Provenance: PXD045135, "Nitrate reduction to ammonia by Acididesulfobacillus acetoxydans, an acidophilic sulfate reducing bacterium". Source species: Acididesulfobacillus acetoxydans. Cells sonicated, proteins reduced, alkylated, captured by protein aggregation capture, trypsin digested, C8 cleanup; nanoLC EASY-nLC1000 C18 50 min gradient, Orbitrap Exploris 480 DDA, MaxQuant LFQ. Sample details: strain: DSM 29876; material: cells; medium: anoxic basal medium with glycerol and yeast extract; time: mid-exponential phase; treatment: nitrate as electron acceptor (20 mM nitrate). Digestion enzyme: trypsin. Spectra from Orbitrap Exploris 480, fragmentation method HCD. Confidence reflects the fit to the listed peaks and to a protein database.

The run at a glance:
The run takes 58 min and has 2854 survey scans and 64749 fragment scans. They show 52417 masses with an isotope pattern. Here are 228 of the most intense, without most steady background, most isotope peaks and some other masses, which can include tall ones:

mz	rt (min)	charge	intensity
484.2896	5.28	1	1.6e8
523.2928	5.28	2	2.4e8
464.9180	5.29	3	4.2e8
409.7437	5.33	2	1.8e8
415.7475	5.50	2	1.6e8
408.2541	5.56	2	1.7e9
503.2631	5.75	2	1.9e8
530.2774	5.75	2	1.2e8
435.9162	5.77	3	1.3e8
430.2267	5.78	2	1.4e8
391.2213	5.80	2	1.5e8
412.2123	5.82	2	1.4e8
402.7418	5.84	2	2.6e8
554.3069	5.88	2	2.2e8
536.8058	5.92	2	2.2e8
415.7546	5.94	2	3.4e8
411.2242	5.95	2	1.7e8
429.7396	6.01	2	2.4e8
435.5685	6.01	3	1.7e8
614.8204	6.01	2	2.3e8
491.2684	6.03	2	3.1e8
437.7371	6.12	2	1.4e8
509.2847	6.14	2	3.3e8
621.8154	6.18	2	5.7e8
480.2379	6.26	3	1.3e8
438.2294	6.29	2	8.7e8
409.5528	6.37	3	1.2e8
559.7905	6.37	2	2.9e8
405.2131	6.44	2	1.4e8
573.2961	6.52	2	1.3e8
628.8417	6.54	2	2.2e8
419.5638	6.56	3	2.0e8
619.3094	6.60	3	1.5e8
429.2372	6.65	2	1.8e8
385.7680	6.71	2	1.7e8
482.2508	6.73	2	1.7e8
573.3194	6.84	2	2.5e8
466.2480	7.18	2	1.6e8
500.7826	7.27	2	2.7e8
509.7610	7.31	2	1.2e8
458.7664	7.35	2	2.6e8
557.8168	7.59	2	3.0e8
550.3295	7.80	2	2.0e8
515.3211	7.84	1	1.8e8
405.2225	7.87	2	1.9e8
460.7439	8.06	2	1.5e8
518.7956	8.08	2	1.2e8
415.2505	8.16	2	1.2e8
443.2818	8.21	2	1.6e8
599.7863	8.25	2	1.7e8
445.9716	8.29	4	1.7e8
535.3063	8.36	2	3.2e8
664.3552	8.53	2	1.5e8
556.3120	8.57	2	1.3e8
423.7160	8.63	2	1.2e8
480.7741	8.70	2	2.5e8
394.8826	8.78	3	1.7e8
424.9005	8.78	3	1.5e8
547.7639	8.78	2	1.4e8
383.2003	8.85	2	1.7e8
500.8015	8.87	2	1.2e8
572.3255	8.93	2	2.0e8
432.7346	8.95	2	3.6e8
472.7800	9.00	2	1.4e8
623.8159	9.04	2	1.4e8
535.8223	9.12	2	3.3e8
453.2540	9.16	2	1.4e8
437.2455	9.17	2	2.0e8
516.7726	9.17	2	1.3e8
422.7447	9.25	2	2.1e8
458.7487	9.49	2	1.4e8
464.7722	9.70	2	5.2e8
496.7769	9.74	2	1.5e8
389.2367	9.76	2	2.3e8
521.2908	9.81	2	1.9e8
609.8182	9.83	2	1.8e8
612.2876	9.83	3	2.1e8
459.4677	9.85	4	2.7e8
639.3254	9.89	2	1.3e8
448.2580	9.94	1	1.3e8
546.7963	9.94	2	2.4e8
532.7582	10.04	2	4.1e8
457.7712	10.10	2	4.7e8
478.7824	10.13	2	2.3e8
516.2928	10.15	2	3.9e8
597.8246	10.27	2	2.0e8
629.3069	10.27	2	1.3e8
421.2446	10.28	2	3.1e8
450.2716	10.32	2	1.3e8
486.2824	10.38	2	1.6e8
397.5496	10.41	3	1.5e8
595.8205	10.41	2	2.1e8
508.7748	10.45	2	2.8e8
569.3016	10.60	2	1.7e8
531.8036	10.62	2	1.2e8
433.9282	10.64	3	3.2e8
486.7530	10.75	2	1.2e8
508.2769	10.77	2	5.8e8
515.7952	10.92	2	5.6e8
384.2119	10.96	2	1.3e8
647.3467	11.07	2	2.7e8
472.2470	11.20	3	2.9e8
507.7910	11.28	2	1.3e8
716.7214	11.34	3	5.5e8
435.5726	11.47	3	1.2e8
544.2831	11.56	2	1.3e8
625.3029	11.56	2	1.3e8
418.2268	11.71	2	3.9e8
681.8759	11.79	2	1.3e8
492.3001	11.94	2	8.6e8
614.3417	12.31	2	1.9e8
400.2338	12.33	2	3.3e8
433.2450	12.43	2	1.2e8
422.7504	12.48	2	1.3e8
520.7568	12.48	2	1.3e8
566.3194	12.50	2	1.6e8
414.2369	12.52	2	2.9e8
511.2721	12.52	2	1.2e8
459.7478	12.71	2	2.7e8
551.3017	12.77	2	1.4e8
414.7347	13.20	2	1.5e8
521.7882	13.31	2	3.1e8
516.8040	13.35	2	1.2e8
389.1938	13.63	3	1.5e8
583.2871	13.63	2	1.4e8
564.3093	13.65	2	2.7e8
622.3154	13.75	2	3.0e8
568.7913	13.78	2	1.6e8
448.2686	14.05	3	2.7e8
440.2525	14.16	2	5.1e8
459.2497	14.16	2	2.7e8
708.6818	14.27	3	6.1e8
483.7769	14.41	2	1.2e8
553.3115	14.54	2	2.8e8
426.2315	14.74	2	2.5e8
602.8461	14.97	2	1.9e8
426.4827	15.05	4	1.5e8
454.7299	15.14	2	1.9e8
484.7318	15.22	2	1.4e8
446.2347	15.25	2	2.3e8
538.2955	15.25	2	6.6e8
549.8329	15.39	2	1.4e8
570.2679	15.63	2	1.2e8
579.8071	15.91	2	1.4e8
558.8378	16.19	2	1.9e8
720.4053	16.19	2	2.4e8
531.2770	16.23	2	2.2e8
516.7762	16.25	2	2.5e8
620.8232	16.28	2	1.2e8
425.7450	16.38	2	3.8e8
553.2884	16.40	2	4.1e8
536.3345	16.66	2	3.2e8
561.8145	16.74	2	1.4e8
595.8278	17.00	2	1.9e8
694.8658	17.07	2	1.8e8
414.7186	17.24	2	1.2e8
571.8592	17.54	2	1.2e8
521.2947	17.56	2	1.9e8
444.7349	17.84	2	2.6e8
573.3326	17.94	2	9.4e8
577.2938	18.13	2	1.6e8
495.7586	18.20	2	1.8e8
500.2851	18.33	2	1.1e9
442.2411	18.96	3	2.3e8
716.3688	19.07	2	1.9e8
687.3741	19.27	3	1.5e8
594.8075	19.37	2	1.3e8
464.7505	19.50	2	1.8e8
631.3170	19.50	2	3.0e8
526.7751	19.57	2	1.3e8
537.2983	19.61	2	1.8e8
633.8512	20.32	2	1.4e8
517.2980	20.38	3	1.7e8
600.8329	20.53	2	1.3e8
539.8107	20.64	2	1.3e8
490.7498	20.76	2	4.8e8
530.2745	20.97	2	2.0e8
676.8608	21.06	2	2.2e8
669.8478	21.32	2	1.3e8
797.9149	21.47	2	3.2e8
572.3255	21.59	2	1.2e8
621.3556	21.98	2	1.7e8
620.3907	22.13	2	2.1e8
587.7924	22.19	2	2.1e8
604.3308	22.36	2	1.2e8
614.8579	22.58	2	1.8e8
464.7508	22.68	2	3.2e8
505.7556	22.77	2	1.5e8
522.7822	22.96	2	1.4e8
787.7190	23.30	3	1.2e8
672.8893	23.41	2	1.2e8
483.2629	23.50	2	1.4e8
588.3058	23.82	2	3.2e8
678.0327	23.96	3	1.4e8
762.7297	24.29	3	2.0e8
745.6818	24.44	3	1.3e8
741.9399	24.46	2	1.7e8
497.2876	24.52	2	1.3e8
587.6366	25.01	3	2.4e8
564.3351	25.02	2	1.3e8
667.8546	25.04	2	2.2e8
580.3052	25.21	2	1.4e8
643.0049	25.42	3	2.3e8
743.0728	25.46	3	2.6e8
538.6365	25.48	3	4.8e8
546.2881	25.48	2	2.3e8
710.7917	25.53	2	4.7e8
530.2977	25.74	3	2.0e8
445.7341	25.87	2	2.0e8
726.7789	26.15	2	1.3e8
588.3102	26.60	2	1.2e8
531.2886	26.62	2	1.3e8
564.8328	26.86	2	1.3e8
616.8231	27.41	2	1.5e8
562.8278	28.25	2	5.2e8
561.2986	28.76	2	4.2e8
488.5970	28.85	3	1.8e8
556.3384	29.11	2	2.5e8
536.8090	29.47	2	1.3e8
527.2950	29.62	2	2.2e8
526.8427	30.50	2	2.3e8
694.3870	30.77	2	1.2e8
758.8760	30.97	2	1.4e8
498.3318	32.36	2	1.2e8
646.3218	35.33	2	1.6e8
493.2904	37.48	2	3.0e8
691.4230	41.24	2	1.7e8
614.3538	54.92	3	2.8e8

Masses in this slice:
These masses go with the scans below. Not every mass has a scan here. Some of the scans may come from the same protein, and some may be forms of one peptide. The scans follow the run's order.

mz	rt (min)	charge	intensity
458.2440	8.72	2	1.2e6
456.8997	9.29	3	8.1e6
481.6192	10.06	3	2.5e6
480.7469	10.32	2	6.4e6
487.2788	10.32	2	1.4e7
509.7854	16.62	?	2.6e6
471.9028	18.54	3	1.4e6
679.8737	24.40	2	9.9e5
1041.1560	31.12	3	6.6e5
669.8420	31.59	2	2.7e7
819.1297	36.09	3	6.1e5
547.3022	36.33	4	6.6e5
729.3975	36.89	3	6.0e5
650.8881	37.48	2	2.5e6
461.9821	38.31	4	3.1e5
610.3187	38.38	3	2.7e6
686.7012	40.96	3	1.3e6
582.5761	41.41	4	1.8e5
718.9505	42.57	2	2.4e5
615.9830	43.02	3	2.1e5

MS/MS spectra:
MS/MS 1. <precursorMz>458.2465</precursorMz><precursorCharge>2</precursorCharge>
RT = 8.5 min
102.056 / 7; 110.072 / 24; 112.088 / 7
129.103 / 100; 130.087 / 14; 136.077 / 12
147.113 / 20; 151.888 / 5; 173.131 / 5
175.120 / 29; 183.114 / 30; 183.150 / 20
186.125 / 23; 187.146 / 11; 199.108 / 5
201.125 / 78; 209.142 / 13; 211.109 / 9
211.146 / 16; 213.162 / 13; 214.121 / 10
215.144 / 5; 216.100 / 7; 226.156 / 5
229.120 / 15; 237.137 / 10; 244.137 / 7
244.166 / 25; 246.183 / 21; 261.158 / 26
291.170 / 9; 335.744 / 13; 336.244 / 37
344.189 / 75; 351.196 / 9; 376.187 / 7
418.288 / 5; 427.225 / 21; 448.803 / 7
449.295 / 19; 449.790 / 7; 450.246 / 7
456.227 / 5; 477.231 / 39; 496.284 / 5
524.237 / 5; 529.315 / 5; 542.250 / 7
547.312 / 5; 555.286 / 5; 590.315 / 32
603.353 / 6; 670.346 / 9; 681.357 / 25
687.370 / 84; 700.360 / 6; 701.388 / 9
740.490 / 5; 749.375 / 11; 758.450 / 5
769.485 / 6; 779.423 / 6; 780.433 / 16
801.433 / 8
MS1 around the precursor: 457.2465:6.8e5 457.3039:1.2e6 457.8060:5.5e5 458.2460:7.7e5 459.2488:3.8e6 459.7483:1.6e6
Peptide: EVPLTDNK
Reliability: 99%
From: Substrate binding domain of ABC-type glycine betaine transport system (DEACI_1283, A0A8S0X480)
Identified fragments: a1 (102.06), y1-H2O (129.10), y1-NH3 (130.09), y1 (147.11), a2 (201.13), b2-H2O (211.11), b2 (229.12), y2 (261.16), y6++ (344.19), y3 (376.19), y4 (477.23), y5 (590.32), y6-NH3 (670.35), y6 (687.37)

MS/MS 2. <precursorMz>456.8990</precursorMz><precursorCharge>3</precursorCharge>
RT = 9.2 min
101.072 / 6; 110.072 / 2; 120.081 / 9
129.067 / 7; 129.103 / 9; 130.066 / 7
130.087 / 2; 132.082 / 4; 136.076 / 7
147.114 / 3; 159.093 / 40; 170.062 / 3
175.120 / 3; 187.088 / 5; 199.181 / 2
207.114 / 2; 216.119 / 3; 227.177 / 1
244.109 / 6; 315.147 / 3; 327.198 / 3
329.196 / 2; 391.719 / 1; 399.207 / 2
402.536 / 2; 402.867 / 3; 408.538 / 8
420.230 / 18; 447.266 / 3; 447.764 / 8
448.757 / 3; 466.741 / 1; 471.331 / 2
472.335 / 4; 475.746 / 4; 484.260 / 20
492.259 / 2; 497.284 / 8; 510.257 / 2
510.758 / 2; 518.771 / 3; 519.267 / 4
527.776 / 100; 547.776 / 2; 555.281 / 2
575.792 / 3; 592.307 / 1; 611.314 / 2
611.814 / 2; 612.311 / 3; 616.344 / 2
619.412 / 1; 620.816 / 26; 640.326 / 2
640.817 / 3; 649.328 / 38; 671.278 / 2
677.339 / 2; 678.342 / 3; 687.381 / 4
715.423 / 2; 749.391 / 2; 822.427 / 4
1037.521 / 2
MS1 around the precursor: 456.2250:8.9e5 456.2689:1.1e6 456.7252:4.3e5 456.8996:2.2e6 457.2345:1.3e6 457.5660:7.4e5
Peptide: AGWSQGERPAGPR
Reliability: 99%
From: P-loop containing nucleoside triphosphate hydrolase (DEACI_2532, A0A8S0X605)
Identified fragments: a2 (101.07), b2 (129.07), Imm-W (159.09), y1 (175.12), internal GW (244.11), b3 (315.15), y6++ (327.20), y3 (329.20), y7++ (391.72), y8++ (420.23), y9-NH3++ (475.75), y9++ (484.26), y5 (497.28), y10-H2O++ (518.77), y10-NH3++ (519.27), y10++ (527.78), y11-H2O++ (611.81), y11-H2O++ iso1 (612.31), y11++ (620.82), y12-H2O++ (640.33), y12-NH3++ (640.82), y12++ (649.33), y8-NH3 (822.43), y10-NH3 (1037.52)

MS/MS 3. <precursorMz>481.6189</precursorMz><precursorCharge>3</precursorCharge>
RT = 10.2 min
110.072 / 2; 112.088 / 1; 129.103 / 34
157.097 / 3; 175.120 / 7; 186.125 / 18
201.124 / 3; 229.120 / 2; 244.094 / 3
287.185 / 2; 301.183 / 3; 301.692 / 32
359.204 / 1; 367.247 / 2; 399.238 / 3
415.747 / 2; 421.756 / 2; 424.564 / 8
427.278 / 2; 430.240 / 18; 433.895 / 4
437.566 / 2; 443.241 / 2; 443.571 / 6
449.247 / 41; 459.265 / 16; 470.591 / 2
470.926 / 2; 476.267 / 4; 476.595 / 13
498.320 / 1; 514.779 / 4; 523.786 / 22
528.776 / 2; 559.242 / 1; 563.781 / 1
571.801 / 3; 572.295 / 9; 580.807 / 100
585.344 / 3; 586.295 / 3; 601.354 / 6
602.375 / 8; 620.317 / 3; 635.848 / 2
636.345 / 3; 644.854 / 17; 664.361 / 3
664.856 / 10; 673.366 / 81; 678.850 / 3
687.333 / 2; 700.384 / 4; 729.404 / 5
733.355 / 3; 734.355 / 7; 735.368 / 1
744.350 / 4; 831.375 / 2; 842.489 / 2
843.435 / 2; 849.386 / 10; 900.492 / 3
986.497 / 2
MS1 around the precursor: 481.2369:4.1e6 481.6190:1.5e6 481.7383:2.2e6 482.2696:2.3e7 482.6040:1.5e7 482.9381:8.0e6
Peptide: RPLPHLQAQQVR
Reliability: 90%
From: Lipid II isoglutaminyl synthase (glutamine-hydrolyzing) subunit MurT (murT, A0A8S0VWB9)
Identified fragments: Imm-H (110.07), Imm-R-NH3 (112.09), y1 (175.12), b5++ (301.18), b3 (367.25), b7++ (421.76), b5 (601.35), y6 (729.40)

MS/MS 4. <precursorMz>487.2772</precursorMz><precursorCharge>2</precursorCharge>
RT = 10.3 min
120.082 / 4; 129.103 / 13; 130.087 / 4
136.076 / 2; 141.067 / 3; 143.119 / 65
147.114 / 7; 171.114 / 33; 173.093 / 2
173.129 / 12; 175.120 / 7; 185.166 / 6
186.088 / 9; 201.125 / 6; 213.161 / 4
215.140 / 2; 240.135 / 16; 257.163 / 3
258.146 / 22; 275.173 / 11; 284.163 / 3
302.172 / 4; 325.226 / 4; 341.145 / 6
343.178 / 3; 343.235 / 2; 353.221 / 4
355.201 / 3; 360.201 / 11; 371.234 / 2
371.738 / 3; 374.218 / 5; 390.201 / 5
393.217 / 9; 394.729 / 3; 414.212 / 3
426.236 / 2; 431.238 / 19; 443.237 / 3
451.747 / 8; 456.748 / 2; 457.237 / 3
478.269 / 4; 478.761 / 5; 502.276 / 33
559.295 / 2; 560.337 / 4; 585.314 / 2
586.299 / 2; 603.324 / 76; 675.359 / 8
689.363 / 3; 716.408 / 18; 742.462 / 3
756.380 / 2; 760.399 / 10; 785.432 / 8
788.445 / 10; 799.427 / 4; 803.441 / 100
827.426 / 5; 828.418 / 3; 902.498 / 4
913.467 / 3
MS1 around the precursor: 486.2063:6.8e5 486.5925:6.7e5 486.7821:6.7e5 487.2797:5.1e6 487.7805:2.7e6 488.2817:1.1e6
Peptide: AVSLTAAGQR
Reliability: 99%
From: P-loop containing nucleoside triphosphate hydrolase (DEACI_2532, A0A8S0X605)
Identified fragments: a2 (143.12), b2 (171.11), internal TA (173.09), internal SL-CO (173.13), y1 (175.12), internal SL (201.13), internal LT (215.14), b3-H2O (240.14), b3 (258.15), internal SLT-H2O (284.16), internal SLT (302.17), y3-NH3 (343.18), a4 (343.24), b4-H2O (353.22), y3 (360.20), b4 (371.23), y8-H2O++ (393.22), y4-NH3 (414.21), y4 (431.24), p-H2O++ (478.27), p-NH3++ (478.76), y5 (502.28), y6-H2O (585.31), y6-NH3 (586.30), y6 (603.32), y7 (716.41), y8-H2O (785.43), y8 (803.44)
Probably co-isolated: ANIDRWAK, charge 2, m/z 487.27; its peaks: y1 (147.11), b2 (186.09), y4 (560.34), y5 (675.36), b6 (756.38), y6 (788.45)

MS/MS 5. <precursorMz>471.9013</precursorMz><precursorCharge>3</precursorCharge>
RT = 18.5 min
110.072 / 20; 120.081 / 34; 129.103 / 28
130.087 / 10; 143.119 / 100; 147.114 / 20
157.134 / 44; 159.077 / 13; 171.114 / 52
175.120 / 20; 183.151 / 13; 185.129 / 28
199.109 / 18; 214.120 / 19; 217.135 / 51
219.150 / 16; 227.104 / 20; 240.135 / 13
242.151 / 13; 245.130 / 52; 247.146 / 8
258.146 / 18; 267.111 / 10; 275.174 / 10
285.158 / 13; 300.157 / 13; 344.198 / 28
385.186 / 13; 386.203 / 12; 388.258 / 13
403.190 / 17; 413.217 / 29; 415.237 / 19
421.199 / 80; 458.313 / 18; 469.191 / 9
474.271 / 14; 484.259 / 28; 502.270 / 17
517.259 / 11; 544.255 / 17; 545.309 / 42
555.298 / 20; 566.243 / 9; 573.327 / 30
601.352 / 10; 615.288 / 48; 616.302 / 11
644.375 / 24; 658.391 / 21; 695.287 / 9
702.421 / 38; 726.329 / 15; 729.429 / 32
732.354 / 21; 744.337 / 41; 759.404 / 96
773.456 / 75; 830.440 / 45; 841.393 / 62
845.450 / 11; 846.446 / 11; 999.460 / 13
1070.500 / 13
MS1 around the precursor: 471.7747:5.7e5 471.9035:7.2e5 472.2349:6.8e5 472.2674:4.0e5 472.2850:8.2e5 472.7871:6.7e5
Peptide: PFVASAPEAMHEK
Reliability: 99%
From: Carbon monoxide dehydrogenase (DEACI_1305, A0A8S0WZ83)
Identified fragments: Imm-H (110.07), Imm-F (120.08), y1-H2O (129.10), y1-NH3 (130.09), y1 (147.11), a2 (217.14), b2 (245.13), y2-H2O (258.15), b3 (344.20), y3 (413.22), b4 (415.24), y7++ (421.20), internal EAMH (469.19), a5 (474.27), b5-H2O (484.26), b5 (502.27), y4 (544.26), b6-H2O (555.30), internal PEAMH (566.24), internal PEAMHE (695.29), y6-H2O (726.33), y6 (744.34), y7 (841.39), y9 (999.46), y10 (1070.50)

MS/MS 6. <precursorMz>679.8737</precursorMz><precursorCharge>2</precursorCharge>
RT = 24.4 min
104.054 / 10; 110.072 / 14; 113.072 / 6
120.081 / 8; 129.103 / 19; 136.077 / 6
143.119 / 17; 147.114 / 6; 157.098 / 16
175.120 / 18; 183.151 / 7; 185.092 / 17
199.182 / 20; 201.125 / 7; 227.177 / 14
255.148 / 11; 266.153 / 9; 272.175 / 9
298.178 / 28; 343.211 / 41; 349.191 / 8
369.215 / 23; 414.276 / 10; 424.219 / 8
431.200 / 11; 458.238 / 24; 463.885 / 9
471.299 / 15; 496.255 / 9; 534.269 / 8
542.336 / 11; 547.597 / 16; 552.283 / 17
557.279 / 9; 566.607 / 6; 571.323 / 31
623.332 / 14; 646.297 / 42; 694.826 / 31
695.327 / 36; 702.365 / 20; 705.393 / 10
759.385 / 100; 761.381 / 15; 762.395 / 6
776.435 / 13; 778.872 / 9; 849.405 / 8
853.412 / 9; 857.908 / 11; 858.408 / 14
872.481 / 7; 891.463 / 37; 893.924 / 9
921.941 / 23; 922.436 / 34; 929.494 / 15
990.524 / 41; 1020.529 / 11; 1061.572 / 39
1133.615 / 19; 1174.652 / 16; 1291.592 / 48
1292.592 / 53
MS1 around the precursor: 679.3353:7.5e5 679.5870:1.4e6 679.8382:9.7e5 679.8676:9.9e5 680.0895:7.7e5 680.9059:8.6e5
Peptide: SPLAVDAYAGPGLK
Reliability: 99%
From: Carbon monoxide dehydrogenase (DEACI_1305, A0A8S0WZ83)
Identified fragments: y1-H2O (129.10), Imm-Y (136.08), y1 (147.11), a2 (157.10), b2 (185.09), b3 (298.18), b4 (369.22), y4 (414.28), y5 (471.30), y6 (542.34), y7 (705.39), y8 (776.44), y9 (891.46), y10 (990.52), y11 (1061.57), y12 (1174.65)

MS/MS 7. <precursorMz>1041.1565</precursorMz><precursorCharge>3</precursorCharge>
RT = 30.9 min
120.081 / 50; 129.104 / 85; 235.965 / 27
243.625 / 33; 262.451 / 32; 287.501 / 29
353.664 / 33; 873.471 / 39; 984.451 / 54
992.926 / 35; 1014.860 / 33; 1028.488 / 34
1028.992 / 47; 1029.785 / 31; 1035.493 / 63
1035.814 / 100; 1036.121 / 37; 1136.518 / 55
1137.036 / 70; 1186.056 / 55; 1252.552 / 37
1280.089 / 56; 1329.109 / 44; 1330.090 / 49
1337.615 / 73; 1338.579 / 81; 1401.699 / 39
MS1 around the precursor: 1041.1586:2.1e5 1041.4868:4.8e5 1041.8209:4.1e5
Peptide: no peptide assigned

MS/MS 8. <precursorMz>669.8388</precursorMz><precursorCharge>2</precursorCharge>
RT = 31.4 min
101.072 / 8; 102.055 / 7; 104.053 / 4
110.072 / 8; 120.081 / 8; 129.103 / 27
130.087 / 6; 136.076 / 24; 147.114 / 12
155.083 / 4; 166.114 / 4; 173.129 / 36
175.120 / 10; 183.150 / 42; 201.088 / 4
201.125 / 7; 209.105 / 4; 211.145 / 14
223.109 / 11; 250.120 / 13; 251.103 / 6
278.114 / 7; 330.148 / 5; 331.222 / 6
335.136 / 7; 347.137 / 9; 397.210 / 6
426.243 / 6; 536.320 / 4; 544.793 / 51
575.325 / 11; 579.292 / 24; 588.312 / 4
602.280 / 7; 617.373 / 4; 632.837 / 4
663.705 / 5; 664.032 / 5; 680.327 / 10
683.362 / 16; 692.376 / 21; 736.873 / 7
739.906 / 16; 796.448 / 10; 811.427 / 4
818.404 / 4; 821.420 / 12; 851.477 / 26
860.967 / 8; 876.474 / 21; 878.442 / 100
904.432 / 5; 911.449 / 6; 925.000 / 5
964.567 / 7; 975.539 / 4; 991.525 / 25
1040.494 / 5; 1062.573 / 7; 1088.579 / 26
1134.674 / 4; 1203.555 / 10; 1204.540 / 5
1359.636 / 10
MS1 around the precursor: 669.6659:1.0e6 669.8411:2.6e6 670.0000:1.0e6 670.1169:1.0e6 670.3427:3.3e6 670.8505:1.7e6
Peptide: YSPIGELGEFAR
Reliability: 99%
From: Stage V sporulation protein T (DEACI_0532, A0A8S0W1U2)
Identified fragments: Imm-E (102.06), Imm-F (120.08), Imm-Y (136.08), y1 (175.12), internal PI-CO (183.15), internal PI (211.15), a2 (223.11), b2 (251.10), b3-H2O (330.15), internal PIGE (397.21), y10++ (544.79), y5 (579.29), y11++ (588.31), y6 (692.38), y7 (821.42), y8 (878.44), y9 (991.53), y10 (1088.58)

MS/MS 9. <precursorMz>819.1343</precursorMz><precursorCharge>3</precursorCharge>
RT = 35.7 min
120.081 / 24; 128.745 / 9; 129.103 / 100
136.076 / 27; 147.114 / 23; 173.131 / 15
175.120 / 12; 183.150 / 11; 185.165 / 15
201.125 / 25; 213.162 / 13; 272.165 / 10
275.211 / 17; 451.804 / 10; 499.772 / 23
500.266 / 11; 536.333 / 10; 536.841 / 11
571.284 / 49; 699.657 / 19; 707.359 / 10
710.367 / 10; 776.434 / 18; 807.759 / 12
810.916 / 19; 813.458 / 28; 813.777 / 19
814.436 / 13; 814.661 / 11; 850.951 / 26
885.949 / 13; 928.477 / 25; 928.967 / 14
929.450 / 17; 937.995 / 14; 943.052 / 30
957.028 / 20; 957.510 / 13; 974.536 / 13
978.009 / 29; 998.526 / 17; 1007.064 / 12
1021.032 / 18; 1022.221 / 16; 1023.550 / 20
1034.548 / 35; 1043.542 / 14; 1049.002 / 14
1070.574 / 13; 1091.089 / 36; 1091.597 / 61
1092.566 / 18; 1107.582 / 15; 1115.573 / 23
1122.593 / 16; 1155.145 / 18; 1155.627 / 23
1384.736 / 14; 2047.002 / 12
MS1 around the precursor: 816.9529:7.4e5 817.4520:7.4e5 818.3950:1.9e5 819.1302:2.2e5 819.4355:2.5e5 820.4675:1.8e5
Peptide: IREGDPLEIFVDREGEVILKK
Reliability: 90%
From: Stage V sporulation protein T (DEACI_0532, A0A8S0W1U2)
Identified fragments: Imm-F (120.08), y1-H2O (129.10), y1 (147.11), y2 (275.21), y9++ (536.33), b5 (571.28), p-NH3+++ (813.46), b16++ (928.48), y16++ (943.05), b17++ (978.01), b9 (1023.55), b18++ (1034.55), b19++ (1091.09), b19++ iso1 (1091.60), b20++ (1155.15), b12 (1384.74)

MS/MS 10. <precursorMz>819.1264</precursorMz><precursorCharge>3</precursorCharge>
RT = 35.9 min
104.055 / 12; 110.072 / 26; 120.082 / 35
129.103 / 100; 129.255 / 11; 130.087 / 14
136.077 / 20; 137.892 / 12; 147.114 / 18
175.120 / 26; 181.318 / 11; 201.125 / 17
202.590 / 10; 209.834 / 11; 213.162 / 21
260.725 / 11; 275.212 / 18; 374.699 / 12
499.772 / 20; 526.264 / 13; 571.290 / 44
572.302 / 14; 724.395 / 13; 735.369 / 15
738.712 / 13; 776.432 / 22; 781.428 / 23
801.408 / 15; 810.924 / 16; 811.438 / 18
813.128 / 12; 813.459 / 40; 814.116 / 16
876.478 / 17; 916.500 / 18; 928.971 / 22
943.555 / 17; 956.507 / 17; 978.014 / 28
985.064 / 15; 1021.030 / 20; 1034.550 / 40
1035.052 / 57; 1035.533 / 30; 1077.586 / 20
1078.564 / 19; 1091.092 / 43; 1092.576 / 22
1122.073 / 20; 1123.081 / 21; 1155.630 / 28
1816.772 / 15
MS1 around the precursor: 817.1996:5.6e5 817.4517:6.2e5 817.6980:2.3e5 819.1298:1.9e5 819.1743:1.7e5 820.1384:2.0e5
The same precursor as scan 9 and at about the same time. Recurring here: that scan's b5, b17++, b18++, b19++, y1 and y2.
Peptide: IREGDPLEIFVDREGEVILKK
Reliability: 90%
From: Stage V sporulation protein T (DEACI_0532, A0A8S0W1U2)
Identified fragments: Imm-F (120.08), y1-H2O (129.10), y1-NH3 (130.09), y1 (147.11), y2 (275.21), b5 (571.29), b7 (781.43), p-H2O+++ (813.13), p-NH3+++ (813.46), b17++ (978.01), b18++ (1034.55), b18++ iso1 (1035.05), b19++ (1091.09)

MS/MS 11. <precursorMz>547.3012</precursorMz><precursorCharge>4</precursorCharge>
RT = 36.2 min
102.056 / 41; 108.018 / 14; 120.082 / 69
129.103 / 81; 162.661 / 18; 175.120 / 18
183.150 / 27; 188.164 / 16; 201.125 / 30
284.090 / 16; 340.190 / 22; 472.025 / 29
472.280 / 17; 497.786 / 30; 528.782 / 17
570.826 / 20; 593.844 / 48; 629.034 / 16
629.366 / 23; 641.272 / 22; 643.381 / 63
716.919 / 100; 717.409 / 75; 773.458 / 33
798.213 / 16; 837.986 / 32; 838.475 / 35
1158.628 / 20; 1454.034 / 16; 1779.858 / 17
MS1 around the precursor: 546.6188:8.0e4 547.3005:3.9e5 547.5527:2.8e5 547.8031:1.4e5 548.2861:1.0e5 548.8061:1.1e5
Peptide: EGDPLEIFVDREGEVILKK
Reliability: 90%
From: Stage V sporulation protein T (DEACI_0532, A0A8S0W1U2)
Identified fragments: a1 (102.06), Imm-F (120.08), y1-H2O (129.10), b3-H2O (284.09), internal PLE (340.19), y16++++ (472.03), y16++++ iso1 (472.28), y10++ (593.84), y16+++ (629.03), y16+++ iso1 (629.37), b6 (641.27), y11++ (643.38), y12++ (716.92), y13++ (773.46), y14++ (837.99)

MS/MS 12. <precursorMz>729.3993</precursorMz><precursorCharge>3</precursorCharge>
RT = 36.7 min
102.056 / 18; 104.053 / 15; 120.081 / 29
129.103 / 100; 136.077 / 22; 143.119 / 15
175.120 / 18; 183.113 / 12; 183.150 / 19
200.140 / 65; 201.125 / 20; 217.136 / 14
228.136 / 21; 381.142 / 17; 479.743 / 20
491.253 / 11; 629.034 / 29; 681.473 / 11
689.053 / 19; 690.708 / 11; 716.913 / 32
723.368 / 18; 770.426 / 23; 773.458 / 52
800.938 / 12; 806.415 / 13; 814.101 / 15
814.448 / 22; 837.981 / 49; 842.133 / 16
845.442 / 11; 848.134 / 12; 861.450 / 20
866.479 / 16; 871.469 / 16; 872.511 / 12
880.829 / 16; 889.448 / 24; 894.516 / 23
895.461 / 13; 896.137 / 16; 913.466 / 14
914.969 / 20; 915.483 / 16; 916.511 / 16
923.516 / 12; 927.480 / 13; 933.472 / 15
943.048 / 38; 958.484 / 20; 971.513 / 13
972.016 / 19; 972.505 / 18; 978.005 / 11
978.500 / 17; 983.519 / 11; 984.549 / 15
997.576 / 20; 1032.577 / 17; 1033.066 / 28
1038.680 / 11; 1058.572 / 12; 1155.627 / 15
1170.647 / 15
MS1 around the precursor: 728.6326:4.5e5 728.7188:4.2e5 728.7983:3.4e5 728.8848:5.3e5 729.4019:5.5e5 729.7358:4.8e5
The same neutral mass as scan 11, in a different charge state. Shared peaks include scan 11's y12++, y13++, y14++ and y16+++.
Peptide: EGDPLEIFVDREGEVILKK
Reliability: 90%
From: Stage V sporulation protein T (DEACI_0532, A0A8S0W1U2)
Identified fragments: a1 (102.06), Imm-F (120.08), y1-H2O (129.10), b4-H2O (381.14), y16+++ (629.03), y12++ (716.91), y13++ (773.46), y14++ (837.98), y15++ (894.52), y16++ (943.05)

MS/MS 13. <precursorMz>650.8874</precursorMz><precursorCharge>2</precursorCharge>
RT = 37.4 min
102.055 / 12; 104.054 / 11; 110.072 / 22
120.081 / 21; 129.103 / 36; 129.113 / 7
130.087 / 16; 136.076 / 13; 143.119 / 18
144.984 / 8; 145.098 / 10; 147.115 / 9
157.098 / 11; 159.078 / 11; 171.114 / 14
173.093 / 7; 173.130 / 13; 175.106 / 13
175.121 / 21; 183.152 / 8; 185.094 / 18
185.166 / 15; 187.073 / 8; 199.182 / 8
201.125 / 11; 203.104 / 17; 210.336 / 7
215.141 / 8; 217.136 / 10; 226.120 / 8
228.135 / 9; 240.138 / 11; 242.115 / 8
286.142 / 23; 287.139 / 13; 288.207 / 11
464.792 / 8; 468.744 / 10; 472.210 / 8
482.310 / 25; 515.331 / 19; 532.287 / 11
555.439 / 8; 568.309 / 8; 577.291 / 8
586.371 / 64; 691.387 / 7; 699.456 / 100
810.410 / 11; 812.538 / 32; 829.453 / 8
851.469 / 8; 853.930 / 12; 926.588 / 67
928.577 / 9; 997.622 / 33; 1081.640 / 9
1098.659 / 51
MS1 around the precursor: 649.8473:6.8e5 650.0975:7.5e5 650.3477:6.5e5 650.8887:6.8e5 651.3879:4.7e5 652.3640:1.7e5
Peptide: TTTANLLANILR
Reliability: 99%
From: Lipid II isoglutaminyl synthase (glutamine-hydrolyzing) subunit MurT (murT, A0A8S0VWB9)
Identified fragments: Imm-R (129.11), internal TA-CO (145.10), internal TA (173.09), a2 (175.11), y1 (175.12), b2-H2O (185.09), b2 (203.10), internal NL (228.14), b3-H2O (286.14), internal TAN (287.14), y2 (288.21), b5-NH3 (472.21), y4 (515.33), y5 (586.37), y6 (699.46), y7 (812.54), y8 (926.59), y9 (997.62), y10-NH3 (1081.64), y10 (1098.66)

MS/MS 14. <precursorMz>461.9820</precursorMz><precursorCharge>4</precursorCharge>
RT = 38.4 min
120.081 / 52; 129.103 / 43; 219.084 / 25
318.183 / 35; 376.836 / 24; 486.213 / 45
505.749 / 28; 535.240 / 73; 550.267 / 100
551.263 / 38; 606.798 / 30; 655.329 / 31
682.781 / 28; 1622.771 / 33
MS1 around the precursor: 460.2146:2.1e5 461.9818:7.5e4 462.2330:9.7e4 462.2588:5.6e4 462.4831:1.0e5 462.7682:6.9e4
Peptide: FGLMSPLAVDAYAGPGLK with a calcium ion in place of two protons (+37.947 Da); the site is not settled
Reliability: 40%
Runners-up: anything else 60%
From: Carbon monoxide dehydrogenase (DEACI_1305, A0A8S0WZ83), if the peptide is right
Identified fragments: Imm-F (120.08), y1-H2O (129.10), b3 (318.18), y11++ (550.27), y12++ (606.80), y13++ (655.33), y16-H2O (1622.77)

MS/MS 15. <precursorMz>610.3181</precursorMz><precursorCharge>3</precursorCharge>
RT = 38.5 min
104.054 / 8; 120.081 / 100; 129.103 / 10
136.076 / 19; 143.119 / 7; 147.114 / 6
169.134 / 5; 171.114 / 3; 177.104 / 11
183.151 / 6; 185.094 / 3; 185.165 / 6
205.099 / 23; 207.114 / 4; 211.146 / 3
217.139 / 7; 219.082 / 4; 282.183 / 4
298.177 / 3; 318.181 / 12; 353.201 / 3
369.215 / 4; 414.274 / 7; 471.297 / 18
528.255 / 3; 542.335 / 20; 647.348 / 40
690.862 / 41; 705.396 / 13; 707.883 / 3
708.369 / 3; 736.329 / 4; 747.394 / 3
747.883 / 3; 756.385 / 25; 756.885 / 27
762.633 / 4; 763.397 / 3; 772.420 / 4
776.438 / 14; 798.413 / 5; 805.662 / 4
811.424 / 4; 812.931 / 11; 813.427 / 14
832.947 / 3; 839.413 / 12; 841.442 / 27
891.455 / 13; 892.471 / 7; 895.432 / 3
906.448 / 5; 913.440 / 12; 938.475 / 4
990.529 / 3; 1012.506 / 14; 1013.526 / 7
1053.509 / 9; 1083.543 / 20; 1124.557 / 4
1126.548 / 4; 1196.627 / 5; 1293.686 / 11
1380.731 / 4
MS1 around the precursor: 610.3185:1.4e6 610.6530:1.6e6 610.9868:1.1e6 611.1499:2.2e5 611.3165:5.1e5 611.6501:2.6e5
Peptide: no peptide assigned

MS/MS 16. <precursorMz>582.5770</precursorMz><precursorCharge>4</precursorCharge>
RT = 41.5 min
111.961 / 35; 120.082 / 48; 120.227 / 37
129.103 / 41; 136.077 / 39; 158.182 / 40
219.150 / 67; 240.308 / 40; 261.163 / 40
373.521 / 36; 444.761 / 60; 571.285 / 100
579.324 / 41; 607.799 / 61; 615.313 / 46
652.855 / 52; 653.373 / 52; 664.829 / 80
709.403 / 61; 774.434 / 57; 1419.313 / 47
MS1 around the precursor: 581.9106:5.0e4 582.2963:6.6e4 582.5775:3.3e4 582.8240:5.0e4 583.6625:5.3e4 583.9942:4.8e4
Peptide: IREGDPLEIFVDREGEVILK
Reliability: 60%
Runners-up: anything else 40%
From: Stage V sporulation protein T (DEACI_0532, A0A8S0W1U2), if the peptide is right
Identified fragments: Imm-F (120.08), y1-H2O (129.10), b5 (571.29), y10++ (579.32), y11++ (652.86), y12++ (709.40)

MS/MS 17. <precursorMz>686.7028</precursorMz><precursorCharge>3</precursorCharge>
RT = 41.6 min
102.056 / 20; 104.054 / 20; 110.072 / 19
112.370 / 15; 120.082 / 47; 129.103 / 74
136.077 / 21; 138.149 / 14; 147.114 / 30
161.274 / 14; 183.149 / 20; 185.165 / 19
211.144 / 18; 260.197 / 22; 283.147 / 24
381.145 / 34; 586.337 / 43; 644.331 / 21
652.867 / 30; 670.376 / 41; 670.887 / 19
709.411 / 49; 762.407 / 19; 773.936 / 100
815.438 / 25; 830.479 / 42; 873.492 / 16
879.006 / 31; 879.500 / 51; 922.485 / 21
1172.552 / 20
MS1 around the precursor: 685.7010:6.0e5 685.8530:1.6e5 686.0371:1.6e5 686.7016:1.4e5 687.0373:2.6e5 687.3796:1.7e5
Against scan 11, this peptide measures about 128.09 Da lighter. Moved by the same mass, divided by the ion's charge: that scan's y12++ to 652.87 (y11++ here), y13++ to 709.41 (y12++ here), y14++ to 773.94 (y13++ here), y16+++ to 586.34 (y15+++ here).
Peptide: EGDPLEIFVDREGEVILK
Reliability: 90%
From: Stage V sporulation protein T (DEACI_0532, A0A8S0W1U2)
Identified fragments: a1 (102.06), Imm-F (120.08), y1-H2O (129.10), y1 (147.11), y2 (260.20), b4-H2O (381.15), y15+++ (586.34), y11++ (652.87), y12++ (709.41), y13++ (773.94), y14++ (830.48), y15++ (879.01), y15++ iso1 (879.50)

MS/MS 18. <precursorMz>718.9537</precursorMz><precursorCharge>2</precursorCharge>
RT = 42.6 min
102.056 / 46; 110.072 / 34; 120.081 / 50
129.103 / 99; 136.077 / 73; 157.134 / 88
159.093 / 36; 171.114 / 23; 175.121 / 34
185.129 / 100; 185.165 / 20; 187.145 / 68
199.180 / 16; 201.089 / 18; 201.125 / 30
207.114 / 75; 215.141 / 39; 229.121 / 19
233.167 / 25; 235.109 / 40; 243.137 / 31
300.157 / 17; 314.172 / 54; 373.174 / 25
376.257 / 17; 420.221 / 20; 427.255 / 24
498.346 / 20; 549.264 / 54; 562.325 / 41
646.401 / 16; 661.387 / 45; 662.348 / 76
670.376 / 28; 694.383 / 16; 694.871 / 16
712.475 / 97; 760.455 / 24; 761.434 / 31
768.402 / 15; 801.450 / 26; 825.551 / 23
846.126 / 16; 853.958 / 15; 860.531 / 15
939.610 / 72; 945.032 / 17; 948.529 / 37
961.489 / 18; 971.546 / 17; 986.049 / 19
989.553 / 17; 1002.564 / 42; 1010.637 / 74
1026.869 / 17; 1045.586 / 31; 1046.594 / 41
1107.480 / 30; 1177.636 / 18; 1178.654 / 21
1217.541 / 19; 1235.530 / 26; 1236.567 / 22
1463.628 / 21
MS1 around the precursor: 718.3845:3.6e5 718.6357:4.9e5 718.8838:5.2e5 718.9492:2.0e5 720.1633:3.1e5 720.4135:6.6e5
Peptide: ALEIANITLPILR
Reliability: 99%
From: histidine kinase (DEACI_2089, A0A8S0WFX3)
Identified fragments: Imm-E (102.06), a2 (157.13), y1 (175.12), b2 (185.13), b3 (314.17), b4 (427.26), y4 (498.35), y6 (712.48), y7 (825.55), y8 (939.61), y9 (1010.64)
Probably co-isolated: IAWEEAEHASKFAELLGEVVVADTKK, charge 4, m/z 718.38; its peaks: y3 (376.26), y5 (562.33), y6 (661.39), y7 (760.46)

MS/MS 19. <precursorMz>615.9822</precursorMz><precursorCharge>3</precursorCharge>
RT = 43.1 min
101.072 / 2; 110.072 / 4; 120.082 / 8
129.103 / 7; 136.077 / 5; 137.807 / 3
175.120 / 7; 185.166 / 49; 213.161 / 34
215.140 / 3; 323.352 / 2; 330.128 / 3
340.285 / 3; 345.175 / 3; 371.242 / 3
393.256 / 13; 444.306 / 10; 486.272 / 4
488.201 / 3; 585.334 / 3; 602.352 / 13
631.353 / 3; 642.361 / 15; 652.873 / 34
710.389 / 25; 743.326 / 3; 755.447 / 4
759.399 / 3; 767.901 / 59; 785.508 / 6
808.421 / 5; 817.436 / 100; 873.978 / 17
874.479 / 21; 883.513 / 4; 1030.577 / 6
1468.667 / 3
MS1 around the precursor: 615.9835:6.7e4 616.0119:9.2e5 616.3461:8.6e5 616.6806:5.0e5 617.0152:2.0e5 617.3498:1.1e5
Peptide: GADLAFAMANELGVDVPR
Reliability: 90%
From: Carbon monoxide dehydrogenase (DEACI_1305, A0A8S0WZ83)
Identified fragments: a2 (101.07), Imm-F (120.08), y1 (175.12), y3 (371.24), y4 (486.27), y5 (585.33), y6 (642.36), y7 (755.45)

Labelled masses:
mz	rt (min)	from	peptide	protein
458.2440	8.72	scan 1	EVPLTDNK	Substrate binding domain of ABC-type glycine betaine transport system (A0A8S0X480)
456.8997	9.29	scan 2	AGWSQGERPAGPR	P-loop containing nucleoside triphosphate hydrolase (A0A8S0X605)
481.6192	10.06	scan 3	RPLPHLQAQQVR	murT
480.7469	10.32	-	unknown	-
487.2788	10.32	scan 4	AVSLTAAGQR	P-loop containing nucleoside triphosphate hydrolase (A0A8S0X605)
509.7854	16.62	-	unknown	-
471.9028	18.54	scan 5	PFVASAPEAMHEK	Carbon monoxide dehydrogenase (A0A8S0WZ83)
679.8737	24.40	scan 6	SPLAVDAYAGPGLK	Carbon monoxide dehydrogenase (A0A8S0WZ83)
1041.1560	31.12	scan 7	unknown	-
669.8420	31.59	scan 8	YSPIGELGEFAR	Stage V sporulation protein T (A0A8S0W1U2)
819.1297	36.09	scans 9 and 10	IREGDPLEIFVDREGEVILKK	Stage V sporulation protein T (A0A8S0W1U2)
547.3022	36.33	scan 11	EGDPLEIFVDREGEVILKK	Stage V sporulation protein T (A0A8S0W1U2)
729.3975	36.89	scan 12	EGDPLEIFVDREGEVILKK	Stage V sporulation protein T (A0A8S0W1U2)
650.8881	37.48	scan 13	TTTANLLANILR	murT
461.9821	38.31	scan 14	FGLMSPLAVDAYAGPGLK plus a calcium ion in place of two protons (+37.947 Da), site not determined (only a guess)	Carbon monoxide dehydrogenase (A0A8S0WZ83), if the peptide is right
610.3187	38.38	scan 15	unknown	-
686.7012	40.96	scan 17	EGDPLEIFVDREGEVILK	Stage V sporulation protein T (A0A8S0W1U2)
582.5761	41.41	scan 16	IREGDPLEIFVDREGEVILK (uncertain)	Stage V sporulation protein T (A0A8S0W1U2), if the peptide is right
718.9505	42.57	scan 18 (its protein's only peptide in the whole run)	ALEIANITLPILR	histidine kinase (A0A8S0WFX3) (rests on one peptide)
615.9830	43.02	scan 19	GADLAFAMANELGVDVPR	Carbon monoxide dehydrogenase (A0A8S0WZ83)

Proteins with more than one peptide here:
- Scans 2 and 4: 2 peptides of P-loop containing nucleoside triphosphate hydrolase (DEACI_2532, A0A8S0X605). These scans cover residues 21-30 and 206-218 of its 244 residues.
- Scans 3 and 13: 2 peptides of Lipid II isoglutaminyl synthase (glutamine-hydrolyzing) subunit MurT (murT, A0A8S0VWB9). These scans cover residues 65-76 and 253-264 of its 482 residues.
- Scans 5, 6 and 19: 3 peptides of Carbon monoxide dehydrogenase (DEACI_1305, A0A8S0WZ83). These scans cover residues 509-522, 554-571 and 573-585 of its 672 residues. Scan 14 may belong here too.
- Scans 8, 9, 10, 11, 12 and 17: 4 peptides of Stage V sporulation protein T (DEACI_0532, A0A8S0W1U2). These scans cover residues 28-60 of its 187 residues. Scan 16 may belong here too.